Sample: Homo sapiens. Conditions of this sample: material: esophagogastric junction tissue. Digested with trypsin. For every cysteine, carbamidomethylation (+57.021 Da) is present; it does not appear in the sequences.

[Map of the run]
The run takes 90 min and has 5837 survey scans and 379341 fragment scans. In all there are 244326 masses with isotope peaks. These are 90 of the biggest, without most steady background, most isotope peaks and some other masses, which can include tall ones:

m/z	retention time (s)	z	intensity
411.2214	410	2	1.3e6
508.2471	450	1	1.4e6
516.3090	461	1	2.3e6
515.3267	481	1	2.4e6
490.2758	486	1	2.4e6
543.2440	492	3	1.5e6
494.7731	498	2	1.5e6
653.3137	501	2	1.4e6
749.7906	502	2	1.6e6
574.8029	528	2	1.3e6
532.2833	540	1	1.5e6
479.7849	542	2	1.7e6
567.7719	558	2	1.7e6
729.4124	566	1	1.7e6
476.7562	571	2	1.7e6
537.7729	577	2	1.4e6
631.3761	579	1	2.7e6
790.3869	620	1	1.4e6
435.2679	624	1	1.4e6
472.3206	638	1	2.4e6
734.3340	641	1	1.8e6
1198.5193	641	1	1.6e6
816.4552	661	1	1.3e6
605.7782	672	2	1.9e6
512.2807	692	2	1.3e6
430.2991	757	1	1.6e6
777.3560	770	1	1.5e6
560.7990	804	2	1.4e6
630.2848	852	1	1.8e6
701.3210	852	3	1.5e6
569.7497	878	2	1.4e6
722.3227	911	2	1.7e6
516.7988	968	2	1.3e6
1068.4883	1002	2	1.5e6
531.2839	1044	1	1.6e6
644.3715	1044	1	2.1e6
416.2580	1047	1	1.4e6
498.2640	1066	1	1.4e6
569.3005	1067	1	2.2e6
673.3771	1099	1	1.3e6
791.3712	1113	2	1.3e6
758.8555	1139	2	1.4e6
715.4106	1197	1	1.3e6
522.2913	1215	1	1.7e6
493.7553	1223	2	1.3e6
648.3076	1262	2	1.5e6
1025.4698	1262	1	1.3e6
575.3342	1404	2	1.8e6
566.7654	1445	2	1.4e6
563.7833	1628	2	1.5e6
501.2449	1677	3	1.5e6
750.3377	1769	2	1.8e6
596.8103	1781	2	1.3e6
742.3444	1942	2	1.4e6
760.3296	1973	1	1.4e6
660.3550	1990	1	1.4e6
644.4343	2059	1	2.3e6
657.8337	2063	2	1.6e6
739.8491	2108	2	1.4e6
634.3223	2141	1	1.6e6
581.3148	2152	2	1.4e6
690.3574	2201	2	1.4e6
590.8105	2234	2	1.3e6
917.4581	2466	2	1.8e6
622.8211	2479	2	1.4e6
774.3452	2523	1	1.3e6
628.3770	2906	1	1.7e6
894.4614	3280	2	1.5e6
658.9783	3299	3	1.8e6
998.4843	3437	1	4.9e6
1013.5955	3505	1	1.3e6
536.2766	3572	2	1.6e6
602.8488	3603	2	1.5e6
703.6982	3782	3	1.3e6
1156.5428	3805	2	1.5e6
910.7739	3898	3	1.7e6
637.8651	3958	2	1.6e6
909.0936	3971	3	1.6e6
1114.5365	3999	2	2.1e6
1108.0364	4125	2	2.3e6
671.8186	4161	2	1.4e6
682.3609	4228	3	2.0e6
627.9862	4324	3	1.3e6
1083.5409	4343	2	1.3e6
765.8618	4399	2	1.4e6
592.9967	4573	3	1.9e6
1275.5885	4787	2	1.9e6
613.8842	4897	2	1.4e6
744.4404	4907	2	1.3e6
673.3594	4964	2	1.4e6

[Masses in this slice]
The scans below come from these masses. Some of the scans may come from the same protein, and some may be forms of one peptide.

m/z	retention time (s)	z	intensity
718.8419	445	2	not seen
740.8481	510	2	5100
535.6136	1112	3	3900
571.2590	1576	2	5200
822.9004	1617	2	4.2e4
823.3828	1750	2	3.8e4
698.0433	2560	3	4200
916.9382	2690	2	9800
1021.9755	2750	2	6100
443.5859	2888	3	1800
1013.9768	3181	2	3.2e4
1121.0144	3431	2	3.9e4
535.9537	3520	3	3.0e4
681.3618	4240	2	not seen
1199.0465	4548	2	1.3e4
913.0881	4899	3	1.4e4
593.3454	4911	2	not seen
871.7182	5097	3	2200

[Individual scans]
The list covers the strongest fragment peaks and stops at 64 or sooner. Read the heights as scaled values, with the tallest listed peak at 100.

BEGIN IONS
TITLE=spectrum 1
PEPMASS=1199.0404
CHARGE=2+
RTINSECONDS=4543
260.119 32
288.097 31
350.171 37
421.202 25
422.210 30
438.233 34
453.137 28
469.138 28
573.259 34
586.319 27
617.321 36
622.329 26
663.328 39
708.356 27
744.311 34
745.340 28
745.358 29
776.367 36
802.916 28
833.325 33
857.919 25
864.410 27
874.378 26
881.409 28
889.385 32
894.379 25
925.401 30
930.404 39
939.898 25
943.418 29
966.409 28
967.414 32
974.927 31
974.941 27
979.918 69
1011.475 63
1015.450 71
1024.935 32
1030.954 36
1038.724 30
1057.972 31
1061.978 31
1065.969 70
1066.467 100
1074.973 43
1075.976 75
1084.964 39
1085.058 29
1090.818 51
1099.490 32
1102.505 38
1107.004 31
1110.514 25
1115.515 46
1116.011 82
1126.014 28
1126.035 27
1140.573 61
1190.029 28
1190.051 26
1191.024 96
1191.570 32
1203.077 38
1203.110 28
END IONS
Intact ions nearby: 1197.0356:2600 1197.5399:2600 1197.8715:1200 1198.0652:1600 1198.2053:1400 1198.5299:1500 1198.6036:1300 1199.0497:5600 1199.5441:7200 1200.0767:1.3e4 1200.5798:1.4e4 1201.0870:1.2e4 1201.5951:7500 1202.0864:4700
Proposed peptide: YNYHLDSSGSYVFENTVATVM [60%]
Peak annotations: y3 (350.171) | y8 (864.410) | y9 (1011.475) | b19++ (1074.973) | b16-H2O++ (930.404) | b17-H2O++ (979.918) | b18-H2O++ (1015.450) | b19-H2O++ (1065.969) | b19-NH3++ (1066.467) | b20-H2O++ (1115.515) | b20-NH3++ (1116.011) | p-H2O++ (1190.029)

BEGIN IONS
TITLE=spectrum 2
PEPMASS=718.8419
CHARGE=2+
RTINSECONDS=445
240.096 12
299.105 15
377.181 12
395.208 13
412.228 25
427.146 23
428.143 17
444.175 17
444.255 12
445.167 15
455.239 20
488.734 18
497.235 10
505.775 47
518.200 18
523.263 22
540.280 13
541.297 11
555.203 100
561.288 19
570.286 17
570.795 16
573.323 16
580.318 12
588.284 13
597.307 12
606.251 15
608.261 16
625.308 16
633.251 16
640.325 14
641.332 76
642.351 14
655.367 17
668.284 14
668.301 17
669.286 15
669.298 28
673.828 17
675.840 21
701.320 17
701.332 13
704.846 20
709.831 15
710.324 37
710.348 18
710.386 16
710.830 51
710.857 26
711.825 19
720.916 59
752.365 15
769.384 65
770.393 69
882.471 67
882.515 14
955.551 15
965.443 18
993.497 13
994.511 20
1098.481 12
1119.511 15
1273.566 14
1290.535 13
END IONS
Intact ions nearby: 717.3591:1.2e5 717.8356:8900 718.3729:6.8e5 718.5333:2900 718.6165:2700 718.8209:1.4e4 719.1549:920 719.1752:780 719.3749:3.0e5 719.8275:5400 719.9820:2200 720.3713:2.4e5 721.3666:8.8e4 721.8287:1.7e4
Proposed peptide: (-18.01)-EGEEQLQTQHQK [75%]
Peak annotations: y3 (412.228) | y4 (540.280) | y5 (641.332) | y6 (769.384) | y7 (882.471) | y8++ (505.775) | y9++ (570.286) | b4 (427.146) | b5 (555.203) | b6 (668.284) | y3-NH3 (395.208) | y4-NH3 (523.263) | y6-NH3 (752.365) | y8-NH3 (993.497) | y9-H2O++ (561.288) | b11-NH3 (1273.566) | p-H2O++ (709.831) | p-NH3++ (710.324) | p-NH3++ iso1 (710.830)

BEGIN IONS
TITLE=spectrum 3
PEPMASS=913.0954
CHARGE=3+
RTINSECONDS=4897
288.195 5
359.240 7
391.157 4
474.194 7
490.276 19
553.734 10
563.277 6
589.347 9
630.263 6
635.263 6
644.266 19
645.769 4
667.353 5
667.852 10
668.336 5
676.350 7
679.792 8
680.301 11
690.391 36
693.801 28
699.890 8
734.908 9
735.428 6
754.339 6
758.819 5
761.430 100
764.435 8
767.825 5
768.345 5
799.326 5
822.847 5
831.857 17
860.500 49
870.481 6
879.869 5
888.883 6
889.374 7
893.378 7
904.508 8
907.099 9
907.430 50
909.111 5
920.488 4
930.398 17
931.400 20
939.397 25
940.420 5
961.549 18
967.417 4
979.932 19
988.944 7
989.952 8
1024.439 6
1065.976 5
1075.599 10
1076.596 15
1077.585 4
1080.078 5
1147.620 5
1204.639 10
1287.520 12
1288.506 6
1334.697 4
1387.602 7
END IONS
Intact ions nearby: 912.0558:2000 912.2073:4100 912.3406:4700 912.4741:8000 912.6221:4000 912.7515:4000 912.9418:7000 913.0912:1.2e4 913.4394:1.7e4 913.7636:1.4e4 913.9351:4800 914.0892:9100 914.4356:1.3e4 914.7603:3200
Proposed peptide: YNYHLDSSGSYVFENTVATVMALR [99%]
Peak annotations: y3 (359.240) | y4 (490.276) | y5 (589.347) | y6 (690.391) | y7 (761.430) | y8 (860.500) | y9 (961.549) | y10 (1075.599) | y11 (1204.639) | y12++ (676.350) | b7 (893.378) | b11 (1287.520) | b11++ (644.266) | b12++ (693.801) | b14++ (831.857) | b15++ (888.883) | b16++ (939.397) | b17++ (988.944) | b18++ (1024.439) | y12-H2O++ (667.353) | y12-NH3++ (667.852) | b10-H2O++ (553.734) | b11-H2O++ (635.263) | b13-NH3++ (758.819) | b14-H2O++ (822.847) | b15-H2O++ (879.869) | b16-H2O++ (930.398) | b17-H2O++ (979.932) | b19-H2O++ (1065.976) | p-H2O+++ (907.099) | p-NH3+++ (907.430) | int(FEN) (391.157)

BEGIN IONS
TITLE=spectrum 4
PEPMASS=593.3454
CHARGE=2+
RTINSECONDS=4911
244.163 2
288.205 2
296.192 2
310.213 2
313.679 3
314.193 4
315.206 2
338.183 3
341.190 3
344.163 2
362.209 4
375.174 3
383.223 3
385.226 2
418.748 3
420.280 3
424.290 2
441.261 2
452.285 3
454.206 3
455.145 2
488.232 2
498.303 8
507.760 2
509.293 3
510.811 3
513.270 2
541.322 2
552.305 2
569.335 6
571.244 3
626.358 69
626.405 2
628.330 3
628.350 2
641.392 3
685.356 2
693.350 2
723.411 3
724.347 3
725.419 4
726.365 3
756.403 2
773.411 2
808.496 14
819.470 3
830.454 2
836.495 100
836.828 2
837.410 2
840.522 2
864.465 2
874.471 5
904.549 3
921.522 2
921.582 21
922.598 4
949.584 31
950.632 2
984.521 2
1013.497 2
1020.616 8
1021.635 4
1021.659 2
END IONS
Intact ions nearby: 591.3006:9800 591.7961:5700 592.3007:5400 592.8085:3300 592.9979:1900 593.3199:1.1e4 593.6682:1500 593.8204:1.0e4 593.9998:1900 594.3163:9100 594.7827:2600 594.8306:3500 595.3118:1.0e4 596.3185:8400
Proposed peptide: RLDLAGPLLAF [99%]
Peak annotations: b4 (498.303) | b5 (569.335) | b6 (626.358) | b6++ (313.679) | b7 (723.411) | b7++ (362.209) | b8 (836.495) | b8++ (418.748) | b9 (949.584) | b10 (1020.616) | b10++ (510.811) | b5-NH3 (552.305) | b8-NH3 (819.470) | a8 (808.496) | a9 (921.582)

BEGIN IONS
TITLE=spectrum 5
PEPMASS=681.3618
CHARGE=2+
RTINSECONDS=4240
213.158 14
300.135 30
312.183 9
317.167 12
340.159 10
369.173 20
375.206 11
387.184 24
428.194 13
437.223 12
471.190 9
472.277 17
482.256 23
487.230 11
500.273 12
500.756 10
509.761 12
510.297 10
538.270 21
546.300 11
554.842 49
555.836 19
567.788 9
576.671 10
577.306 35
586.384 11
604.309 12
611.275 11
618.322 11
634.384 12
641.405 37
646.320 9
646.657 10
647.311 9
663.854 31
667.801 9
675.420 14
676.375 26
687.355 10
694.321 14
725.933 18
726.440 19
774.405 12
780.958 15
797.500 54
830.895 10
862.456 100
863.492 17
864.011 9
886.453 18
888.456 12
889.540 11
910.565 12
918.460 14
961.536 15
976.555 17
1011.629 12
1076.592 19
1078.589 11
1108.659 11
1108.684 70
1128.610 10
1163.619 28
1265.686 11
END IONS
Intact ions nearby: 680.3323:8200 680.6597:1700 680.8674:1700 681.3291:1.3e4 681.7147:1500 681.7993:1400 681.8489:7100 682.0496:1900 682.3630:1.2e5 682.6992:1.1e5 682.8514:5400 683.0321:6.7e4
Proposed peptide: PTSTIWVSMLAR [99%]
Peak annotations: y5 (577.306) | y6 (676.375) | y7 (862.456) | y9 (1076.592) | y10 (1163.619) | b4 (387.184) | b5 (500.273) | b4-H2O (369.173) | b5-H2O (482.256) | a5 (472.277)

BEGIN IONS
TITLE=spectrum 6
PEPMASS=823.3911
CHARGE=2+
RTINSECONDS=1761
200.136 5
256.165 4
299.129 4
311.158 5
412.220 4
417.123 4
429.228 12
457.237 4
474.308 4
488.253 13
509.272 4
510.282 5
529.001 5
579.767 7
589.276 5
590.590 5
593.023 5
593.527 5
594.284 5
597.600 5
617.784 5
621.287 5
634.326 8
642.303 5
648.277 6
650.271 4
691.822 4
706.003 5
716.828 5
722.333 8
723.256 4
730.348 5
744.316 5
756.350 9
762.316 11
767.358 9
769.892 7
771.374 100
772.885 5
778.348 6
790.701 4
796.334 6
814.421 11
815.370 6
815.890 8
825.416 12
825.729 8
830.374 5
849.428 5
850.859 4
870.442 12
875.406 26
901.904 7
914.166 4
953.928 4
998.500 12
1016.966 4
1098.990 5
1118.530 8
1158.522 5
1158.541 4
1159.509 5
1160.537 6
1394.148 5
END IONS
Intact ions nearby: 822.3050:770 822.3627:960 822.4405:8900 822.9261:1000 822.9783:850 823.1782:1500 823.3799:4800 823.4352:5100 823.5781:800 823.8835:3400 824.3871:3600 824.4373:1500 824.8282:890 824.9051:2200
Proposed peptide: ITCLCQVPQN(+0.98)AANR [25%] / ITCLCQVPQNAAN(+0.98)R [20%] / ITCLCQVPQ(+0.98)NAANR [10%]
Peak annotations under the best match: y7 (771.374) | y8 (870.442) | y9 (998.500) | y10 (1158.541) | y10++ (579.767) | b4 (488.253) | b5 (648.277) | b7 (875.406)

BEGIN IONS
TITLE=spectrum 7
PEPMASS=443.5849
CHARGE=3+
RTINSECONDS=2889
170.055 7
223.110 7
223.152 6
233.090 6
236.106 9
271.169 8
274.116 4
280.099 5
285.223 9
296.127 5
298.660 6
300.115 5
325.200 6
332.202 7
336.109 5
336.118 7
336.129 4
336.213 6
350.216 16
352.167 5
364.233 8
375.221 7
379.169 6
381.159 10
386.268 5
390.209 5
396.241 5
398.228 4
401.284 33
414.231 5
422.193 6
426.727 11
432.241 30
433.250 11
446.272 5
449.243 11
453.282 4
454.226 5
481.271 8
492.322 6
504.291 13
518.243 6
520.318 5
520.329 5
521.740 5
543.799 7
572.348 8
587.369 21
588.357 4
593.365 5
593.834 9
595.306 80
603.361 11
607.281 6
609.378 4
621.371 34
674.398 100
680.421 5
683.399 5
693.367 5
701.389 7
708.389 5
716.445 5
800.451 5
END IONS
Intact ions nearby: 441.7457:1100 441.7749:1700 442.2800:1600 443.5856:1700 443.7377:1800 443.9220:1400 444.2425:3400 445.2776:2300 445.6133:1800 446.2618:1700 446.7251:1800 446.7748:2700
Proposed peptide: VLHIGTIYGDLK [99%]
Peak annotations: y3 (375.221) | y4 (432.241) | y5 (595.306) | y6 (708.389) | b3 (350.216) | b5 (520.329) | b6 (621.371) | y4-H2O (414.231) | y9-H2O++ (481.271) | b3-H2O (332.202) | b4-H2O++ (223.152) | b6-H2O (603.361) | b7-H2O (716.445) | int(YGD) (336.118) | int(LHI) (364.233)

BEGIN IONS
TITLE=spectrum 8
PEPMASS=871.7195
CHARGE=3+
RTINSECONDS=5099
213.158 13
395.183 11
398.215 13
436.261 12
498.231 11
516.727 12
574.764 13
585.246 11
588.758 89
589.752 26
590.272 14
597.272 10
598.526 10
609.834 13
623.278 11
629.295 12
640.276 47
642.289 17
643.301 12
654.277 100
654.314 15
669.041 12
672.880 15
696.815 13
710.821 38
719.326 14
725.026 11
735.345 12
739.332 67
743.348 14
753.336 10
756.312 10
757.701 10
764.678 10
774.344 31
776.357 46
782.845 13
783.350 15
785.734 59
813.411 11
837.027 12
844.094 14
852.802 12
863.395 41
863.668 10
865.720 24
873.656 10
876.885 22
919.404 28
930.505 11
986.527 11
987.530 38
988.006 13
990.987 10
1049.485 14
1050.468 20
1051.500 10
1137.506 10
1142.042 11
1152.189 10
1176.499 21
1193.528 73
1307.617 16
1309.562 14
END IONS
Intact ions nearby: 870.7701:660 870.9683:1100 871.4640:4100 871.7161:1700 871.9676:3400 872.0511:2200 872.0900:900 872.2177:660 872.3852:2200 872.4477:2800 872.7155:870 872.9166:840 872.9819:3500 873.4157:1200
Proposed peptide: DVYHHTFFEMLGSWSFGDYFK [90%]
Peak annotations: y5 (629.295) | y6 (776.357) | y7 (863.395) | y8 (1049.485) | y10 (1193.528) | y10++ (597.272) | y12++ (719.326) | b6 (753.336) | b9 (1176.499) | b9++ (588.758) | b10++ (654.277) | b11++ (710.821) | b12++ (739.332) | b13++ (782.845) | b15++ (919.404) | y8-NH3++ (516.727) | p-H2O+++ (865.720) | b13++ iso1 (783.350)

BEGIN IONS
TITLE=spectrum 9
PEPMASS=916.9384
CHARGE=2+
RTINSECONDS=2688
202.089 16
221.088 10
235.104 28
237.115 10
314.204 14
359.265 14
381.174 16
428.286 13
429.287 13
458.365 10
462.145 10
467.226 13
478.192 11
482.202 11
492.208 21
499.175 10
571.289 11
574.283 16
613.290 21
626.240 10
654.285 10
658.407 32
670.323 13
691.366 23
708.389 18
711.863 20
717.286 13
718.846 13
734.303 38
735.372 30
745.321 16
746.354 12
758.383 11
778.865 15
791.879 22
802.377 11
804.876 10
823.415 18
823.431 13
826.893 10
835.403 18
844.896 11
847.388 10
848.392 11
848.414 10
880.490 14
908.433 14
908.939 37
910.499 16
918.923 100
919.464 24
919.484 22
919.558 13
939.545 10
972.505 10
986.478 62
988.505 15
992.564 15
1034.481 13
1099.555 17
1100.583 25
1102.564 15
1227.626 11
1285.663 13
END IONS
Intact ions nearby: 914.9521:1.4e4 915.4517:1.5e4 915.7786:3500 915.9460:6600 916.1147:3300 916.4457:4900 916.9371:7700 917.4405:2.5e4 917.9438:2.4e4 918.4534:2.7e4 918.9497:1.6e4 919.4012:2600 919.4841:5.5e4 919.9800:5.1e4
Proposed peptide: YAEQGGQIYDEGYLVK [99%]
Peak annotations: y3 (359.265) | y6 (708.389) | y7 (823.415) | y8 (986.478) | y9 (1099.555) | y10 (1227.626) | y13++ (735.372) | y15++ (835.403) | b2 (235.104) | b4 (492.208) | b7 (734.303) | b8 (847.388) | y6-NH3 (691.366) | y15-NH3++ (826.893) | b7-NH3 (717.286) | p-NH3++ (908.433) | b8 iso1 (848.392)

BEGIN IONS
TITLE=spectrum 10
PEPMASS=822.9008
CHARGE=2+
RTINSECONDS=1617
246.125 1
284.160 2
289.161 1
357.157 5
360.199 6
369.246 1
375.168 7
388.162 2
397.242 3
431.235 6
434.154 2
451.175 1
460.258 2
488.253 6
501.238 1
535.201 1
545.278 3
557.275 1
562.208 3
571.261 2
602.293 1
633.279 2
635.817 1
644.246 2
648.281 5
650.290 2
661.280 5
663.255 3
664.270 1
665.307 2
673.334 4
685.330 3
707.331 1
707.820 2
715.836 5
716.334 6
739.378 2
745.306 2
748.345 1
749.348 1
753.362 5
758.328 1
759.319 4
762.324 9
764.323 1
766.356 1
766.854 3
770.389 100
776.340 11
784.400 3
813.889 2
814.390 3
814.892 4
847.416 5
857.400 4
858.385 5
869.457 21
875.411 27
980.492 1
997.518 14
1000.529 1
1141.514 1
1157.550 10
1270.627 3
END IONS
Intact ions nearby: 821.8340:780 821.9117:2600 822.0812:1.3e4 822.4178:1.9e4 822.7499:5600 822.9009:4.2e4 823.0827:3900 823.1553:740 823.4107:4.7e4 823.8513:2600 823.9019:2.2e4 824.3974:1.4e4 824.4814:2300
Proposed peptide: ITCLCQVPQNAANR [99%]
Peak annotations: y2 (289.161) | y3 (360.199) | y4 (431.235) | y5 (545.278) | y6 (673.334) | y7 (770.389) | y8 (869.457) | y9 (997.518) | y10 (1157.550) | y11 (1270.627) | y11++ (635.817) | y12++ (715.836) | y13++ (766.356) | b3 (375.168) | b4 (488.253) | b5 (648.281) | b6 (776.340) | b7 (875.411) | y7-NH3 (753.362) | y9-NH3 (980.492) | b3-H2O (357.157) | b6-H2O (758.328) | b6-NH3 (759.319) | b7-H2O (857.400) | b7-NH3 (858.385) | a4 (460.258) | a6 (748.345) | a7 (847.416) | p-H2O++ (813.889) | p-NH3++ (814.390) | int(CQV) (388.162) | int(CLC) (434.154) | int(TCLC) (535.201) | int(CLCQ) (562.208) | y12++ iso1 (716.334) | p-NH3++ iso1 (814.892)

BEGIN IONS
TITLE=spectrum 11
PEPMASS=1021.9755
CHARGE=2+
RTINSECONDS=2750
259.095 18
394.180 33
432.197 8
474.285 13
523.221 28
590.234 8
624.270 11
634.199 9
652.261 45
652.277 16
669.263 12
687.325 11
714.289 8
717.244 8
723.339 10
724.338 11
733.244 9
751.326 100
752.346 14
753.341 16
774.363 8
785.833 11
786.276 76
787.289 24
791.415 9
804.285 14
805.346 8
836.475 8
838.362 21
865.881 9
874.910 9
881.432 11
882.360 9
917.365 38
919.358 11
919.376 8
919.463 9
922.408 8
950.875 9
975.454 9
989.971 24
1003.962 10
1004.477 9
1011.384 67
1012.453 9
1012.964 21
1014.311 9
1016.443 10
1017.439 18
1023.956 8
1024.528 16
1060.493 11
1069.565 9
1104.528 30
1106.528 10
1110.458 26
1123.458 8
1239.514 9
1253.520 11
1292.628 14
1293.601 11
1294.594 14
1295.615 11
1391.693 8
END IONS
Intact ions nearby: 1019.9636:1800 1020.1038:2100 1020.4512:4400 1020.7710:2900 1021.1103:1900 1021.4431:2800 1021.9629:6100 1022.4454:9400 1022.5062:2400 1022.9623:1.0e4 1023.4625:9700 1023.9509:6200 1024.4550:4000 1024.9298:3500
Proposed peptide: M(+15.99)FVEEVSTGQECGVVLDK [99%]
Peak annotations: y4 (474.285) | y8 (919.463) | y10 (1104.528) | y12 (1292.628) | y13 (1391.693) | y16++ (874.910) | b3 (394.180) | b4 (523.221) | b5 (652.261) | b6 (751.326) | b7 (838.362) | b11 (1253.520) | y14-NH3++ (752.346) | b7-CH4SO (774.363) | b10-CH4SO (1060.493) | a5 (624.270) | a6 (723.339) | p-CH4SO++ (989.971) | p-H2O++ (1012.964)

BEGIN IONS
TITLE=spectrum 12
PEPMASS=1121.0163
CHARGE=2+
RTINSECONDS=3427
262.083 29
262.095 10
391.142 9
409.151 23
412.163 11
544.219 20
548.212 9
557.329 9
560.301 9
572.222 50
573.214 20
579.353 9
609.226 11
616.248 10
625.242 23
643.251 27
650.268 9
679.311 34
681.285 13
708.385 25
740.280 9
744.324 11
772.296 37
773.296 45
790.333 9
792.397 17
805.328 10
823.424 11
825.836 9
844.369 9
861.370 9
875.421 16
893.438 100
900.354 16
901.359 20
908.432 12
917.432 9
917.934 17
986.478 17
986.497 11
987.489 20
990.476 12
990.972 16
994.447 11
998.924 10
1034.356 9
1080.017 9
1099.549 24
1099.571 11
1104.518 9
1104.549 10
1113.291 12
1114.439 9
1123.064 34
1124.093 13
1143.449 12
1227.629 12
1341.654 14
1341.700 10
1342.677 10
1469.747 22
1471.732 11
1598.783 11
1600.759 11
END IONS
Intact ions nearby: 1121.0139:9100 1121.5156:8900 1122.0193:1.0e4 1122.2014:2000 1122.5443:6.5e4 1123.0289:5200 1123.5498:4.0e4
Relative to scan 9, the neutral mass is about 408.16 Da heavier. Recurring here: scan 9's y6, y7, y8, y9 and y10. Moved by the same mass: that scan's b2 to 643.251 (b5 here), b4 to 900.354 (b7 here).
Proposed peptide: TCFYAEQGGQIYDEGYLVK [99%]
Peak annotations: y5 (579.353) | y6 (708.385) | y7 (823.424) | y8 (986.478) | y9 (1099.571) | y10 (1227.629) | y12 (1341.654) | y13 (1469.747) | y14 (1598.783) | y17++ (990.476) | b2 (262.083) | b3 (409.151) | b4 (572.222) | b5 (643.251) | b6 (772.296) | b7 (900.354) | y16-NH3++ (908.432) | b3-H2O (391.142) | b5-H2O (625.242) | a4 (544.219) | y8 iso1 (987.489) | y17++ iso1 (990.972)

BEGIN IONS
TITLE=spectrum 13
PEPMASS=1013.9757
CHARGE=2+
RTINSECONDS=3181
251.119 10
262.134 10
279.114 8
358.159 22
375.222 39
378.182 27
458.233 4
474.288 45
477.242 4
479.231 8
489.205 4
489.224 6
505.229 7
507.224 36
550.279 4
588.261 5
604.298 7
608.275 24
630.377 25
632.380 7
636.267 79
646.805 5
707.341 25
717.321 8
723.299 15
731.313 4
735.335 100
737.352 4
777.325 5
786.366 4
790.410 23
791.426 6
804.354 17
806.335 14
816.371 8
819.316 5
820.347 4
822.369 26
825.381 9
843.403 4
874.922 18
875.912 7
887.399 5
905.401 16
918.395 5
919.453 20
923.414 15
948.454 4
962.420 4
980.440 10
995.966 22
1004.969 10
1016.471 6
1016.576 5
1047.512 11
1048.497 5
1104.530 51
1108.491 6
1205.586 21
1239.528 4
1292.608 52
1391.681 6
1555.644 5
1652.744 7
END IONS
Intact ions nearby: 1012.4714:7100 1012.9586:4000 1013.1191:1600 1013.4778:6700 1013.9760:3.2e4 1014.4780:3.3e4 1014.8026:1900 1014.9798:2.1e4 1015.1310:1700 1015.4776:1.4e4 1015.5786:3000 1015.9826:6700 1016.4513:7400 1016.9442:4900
Relative to scan 11, the neutral mass is about 16.00 Da lighter. The peaks in common include scan 11's y4, y8, y10, y12, y13 and y16++. Moved by the same mass: scan 11's b3 to 378.182, b4 to 507.224, b5 to 636.267, b6 to 735.335, b7 to 822.369.
Proposed peptide: MFVEEVSTGQECGVVLDK [99%]
Peak annotations: y3 (375.222) | y4 (474.288) | y6 (630.377) | y7 (790.410) | y8 (919.453) | y9 (1047.512) | y10 (1104.530) | y11 (1205.586) | y12 (1292.608) | y12++ (646.805) | y13 (1391.681) | y15++ (825.381) | y16++ (874.922) | y17++ (948.454) | b2 (279.114) | b3 (378.182) | b4 (507.224) | b5 (636.267) | b6 (735.335) | b7 (822.369) | b8 (923.414) | b9 (980.440) | b10 (1108.491) | b15 (1652.744) | y15-H2O++ (816.371) | b6-H2O (717.321) | b7-H2O (804.354) | b8-H2O (905.401) | b9-H2O (962.420) | a2 (251.119) | a4 (479.231) | a5 (608.275) | a6 (707.341) | p-H2O++ (1004.969) | int(VEE) (358.159) | int(FVEE) (505.229)

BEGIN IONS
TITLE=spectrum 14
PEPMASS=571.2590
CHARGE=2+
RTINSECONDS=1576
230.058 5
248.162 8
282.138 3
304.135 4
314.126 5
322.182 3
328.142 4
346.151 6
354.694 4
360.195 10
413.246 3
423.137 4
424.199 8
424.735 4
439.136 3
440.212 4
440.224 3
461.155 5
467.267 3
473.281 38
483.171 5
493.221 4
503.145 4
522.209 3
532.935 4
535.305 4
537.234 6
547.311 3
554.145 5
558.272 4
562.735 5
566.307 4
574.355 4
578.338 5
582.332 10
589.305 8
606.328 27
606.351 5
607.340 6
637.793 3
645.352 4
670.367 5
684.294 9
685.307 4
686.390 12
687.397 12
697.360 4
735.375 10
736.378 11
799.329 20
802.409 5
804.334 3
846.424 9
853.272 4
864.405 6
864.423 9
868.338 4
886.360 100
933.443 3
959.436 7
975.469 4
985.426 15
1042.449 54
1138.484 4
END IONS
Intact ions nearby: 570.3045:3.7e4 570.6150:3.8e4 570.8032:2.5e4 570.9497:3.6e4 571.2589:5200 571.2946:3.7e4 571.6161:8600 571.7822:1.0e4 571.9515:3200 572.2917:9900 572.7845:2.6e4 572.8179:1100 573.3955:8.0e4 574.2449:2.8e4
Proposed peptide: VGVSDFCETK [99%]
Peak annotations: y2 (248.162) | y4 (537.234) | y5 (684.294) | y6 (799.329) | y7 (886.360) | y8 (985.426) | y8++ (493.221) | y9 (1042.449) | y7-H2O (868.338) | b5-H2O (440.212)

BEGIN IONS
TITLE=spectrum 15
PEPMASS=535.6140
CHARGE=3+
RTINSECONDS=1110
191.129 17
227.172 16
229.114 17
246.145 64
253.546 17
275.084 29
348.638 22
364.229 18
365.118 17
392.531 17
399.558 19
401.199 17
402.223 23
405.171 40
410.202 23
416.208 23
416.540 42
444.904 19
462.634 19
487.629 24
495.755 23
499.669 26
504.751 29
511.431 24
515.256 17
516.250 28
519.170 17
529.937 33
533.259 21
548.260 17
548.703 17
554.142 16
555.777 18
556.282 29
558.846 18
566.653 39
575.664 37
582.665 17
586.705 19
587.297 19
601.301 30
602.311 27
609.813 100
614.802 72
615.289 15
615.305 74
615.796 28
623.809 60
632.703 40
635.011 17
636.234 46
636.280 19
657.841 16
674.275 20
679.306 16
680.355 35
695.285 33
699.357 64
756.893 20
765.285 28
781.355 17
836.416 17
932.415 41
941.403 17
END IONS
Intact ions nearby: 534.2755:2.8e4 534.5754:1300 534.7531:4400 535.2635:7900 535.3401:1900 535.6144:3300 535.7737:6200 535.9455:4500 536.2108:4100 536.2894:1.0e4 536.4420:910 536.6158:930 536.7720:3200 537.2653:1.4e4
Proposed peptide: RPIMSNHTATHILN [40%]
Peak annotations: y2 (246.145) | b6 (699.357) | b7 (836.416) | b9++ (504.751) | b11++ (623.809) | b12++ (680.355) | y2-NH3 (229.114) | b7-NH3++ (410.202) | b9-H2O++ (495.755) | b11-H2O++ (614.802) | b11-NH3++ (615.289) | p-NH3+++ (529.937) | b11-H2O++ iso1 (615.305)

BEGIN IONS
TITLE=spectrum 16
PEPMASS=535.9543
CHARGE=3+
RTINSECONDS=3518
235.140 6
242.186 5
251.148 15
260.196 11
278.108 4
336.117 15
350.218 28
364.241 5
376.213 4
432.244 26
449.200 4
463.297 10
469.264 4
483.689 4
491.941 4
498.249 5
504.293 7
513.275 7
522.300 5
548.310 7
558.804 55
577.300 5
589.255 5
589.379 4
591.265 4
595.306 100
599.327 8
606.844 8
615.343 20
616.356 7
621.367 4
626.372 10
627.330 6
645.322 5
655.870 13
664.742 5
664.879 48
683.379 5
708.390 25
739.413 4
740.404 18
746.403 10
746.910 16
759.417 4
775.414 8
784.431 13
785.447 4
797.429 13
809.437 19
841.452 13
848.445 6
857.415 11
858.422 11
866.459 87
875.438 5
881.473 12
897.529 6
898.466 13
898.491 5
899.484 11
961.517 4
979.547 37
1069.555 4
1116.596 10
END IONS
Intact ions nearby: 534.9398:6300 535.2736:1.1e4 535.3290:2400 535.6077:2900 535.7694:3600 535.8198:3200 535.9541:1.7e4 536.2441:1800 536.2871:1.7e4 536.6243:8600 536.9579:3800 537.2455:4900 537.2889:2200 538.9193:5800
Against scan 7, this peptide measures about 277.11 Da heavier. Shared peaks include scan 7's y4, y5 and y6. Moved by the same mass: scan 7's b3 to 627.330 (b6 here), b5 to 797.429 (b8 here), b6 to 898.466 (b9 here).
Proposed peptide: GGYVLHIGTIYGDLK [99%]
Peak annotations: y2 (260.196) | y4 (432.244) | y5 (595.306) | y6 (708.390) | y7 (809.437) | y8 (866.459) | y9 (979.547) | y10 (1116.596) | y10++ (558.804) | y11++ (615.343) | y12++ (664.879) | y13++ (746.403) | b6 (627.330) | b7 (740.404) | b8 (797.429) | b9 (898.466) | y2-H2O (242.186) | y5-H2O (577.300) | y8-H2O (848.445) | y12-H2O++ (655.870) | a6 (599.327) | int(LH) (251.148) | int(YGD) (336.117) | int(VLH) (350.218) | int(IYGD) (449.200) | y13++ iso1 (746.910)

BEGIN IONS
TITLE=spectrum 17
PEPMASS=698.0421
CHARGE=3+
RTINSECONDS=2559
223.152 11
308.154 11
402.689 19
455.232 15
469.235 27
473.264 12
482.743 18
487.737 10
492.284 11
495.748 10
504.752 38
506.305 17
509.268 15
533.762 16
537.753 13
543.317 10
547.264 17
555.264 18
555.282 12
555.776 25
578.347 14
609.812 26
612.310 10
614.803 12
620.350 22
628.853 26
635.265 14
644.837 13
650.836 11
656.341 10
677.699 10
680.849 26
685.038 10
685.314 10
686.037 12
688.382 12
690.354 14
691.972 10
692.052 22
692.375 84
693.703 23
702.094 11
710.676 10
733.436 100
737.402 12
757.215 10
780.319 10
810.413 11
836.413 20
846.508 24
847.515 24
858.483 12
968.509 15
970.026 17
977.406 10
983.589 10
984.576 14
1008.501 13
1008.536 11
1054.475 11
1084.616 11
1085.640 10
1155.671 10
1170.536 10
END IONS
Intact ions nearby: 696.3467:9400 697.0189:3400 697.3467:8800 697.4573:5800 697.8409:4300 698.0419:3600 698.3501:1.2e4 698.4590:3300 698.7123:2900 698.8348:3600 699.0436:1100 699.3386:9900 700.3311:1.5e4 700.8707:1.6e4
Proposed peptide: RPIMSNHTATHILNFALR [99%]
Peak annotations: y4 (506.305) | y5 (620.350) | y6 (733.436) | y7 (846.508) | y8 (983.589) | y8++ (492.284) | y9 (1084.616) | y10 (1155.671) | y11++ (628.853) | y17++ (968.509) | b7 (836.413) | b8++ (469.235) | b9 (1008.501) | b9++ (504.752) | b10++ (555.282) | y12-H2O++ (688.382) | b9-H2O++ (495.748) | b11-H2O++ (614.803) | p-H2O+++ (692.052) | p-NH3+++ (692.375) | y7 iso1 (847.515)

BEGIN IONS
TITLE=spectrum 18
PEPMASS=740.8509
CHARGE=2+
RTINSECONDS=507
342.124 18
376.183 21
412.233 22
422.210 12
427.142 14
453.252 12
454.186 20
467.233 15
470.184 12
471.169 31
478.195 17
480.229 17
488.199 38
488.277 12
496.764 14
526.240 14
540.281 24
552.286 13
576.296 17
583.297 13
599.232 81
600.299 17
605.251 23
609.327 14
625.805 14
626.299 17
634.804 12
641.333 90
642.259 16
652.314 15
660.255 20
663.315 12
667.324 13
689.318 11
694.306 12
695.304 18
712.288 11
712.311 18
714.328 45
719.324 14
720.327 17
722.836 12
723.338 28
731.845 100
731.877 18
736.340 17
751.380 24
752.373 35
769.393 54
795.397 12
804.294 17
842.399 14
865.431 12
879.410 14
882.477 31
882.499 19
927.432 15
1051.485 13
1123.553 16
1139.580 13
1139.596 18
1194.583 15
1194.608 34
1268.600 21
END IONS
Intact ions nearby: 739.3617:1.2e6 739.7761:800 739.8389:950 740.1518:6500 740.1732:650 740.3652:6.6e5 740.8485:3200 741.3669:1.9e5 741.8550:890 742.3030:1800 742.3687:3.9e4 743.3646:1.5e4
Proposed peptide: (+26.02)-EGEEQLQTQHQK [90%]
Peak annotations: y3 (412.233) | y4 (540.281) | y5 (641.333) | y6 (769.393) | y7 (882.477) | y9 (1139.580) | y10 (1268.600) | y10++ (634.804) | y11++ (663.315) | b3 (342.124) | b4 (471.169) | b5 (599.232) | b6 (712.311) | y6-H2O (751.380) | y6-NH3 (752.373) | y7-NH3 (865.431) | y8-H2O++ (496.764) | y10-H2O++ (625.805) | y10-NH3++ (626.299) | b6-H2O (694.306) | b9-H2O (1051.485) | p-H2O++ (731.845)

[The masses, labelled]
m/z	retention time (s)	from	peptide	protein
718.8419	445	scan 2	(-18.01)-EGEEQLQTQHQK (uncertain)	POLR2B, if the peptide is right
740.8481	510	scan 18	(+26.02)-EGEEQLQTQHQK	POLR2B
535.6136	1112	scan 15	RPIMSNHTATHILN (only a guess)	AARS1, if the peptide is right
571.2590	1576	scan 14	VGVSDFCETK	POLR2B
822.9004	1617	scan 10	ITCLCQVPQNAANR	AARS1
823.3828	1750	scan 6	ITCLCQVPQN(+0.98)AANR (only a guess)	AARS1, if the peptide is right
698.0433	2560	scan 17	RPIMSNHTATHILNFALR	AARS1
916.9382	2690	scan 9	YAEQGGQIYDEGYLVK	AARS1
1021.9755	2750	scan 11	M(+15.99)FVEEVSTGQECGVVLDK	AARS1
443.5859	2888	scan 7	VLHIGTIYGDLK	AARS1
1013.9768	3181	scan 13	MFVEEVSTGQECGVVLDK	AARS1
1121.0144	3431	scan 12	TCFYAEQGGQIYDEGYLVK	AARS1
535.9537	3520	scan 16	GGYVLHIGTIYGDLK	AARS1
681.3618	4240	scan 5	PTSTIWVSMLAR	POLR2B
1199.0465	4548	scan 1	YNYHLDSSGSYVFENTVATVM (uncertain)	AARS1, if the peptide is right
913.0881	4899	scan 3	YNYHLDSSGSYVFENTVATVMALR	AARS1
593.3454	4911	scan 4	RLDLAGPLLAF	POLR2B
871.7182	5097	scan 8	DVYHHTFFEMLGSWSFGDYFK	AARS1

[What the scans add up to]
- Scans 3, 7, 8, 9, 10, 11, 12, 13, 16 and 17: 9 peptides of Alanine--tRNA ligase, cytoplasmic (AARS1, P49588). These scans cover residues 91-111, 487-510, 514-550, 570-584, 599-616 and 899-912 of its 968 residues. Scans 1, 6 and 15 may belong here too.
- Scans 4, 5, 14 and 18: 4 peptides of DNA-directed RNA polymerase II subunit RPB2 (POLR2B, P30876). These scans cover residues 135-146, 231-242, 351-360 and 392-402 of its 1174 residues. Scan 2 may belong here too.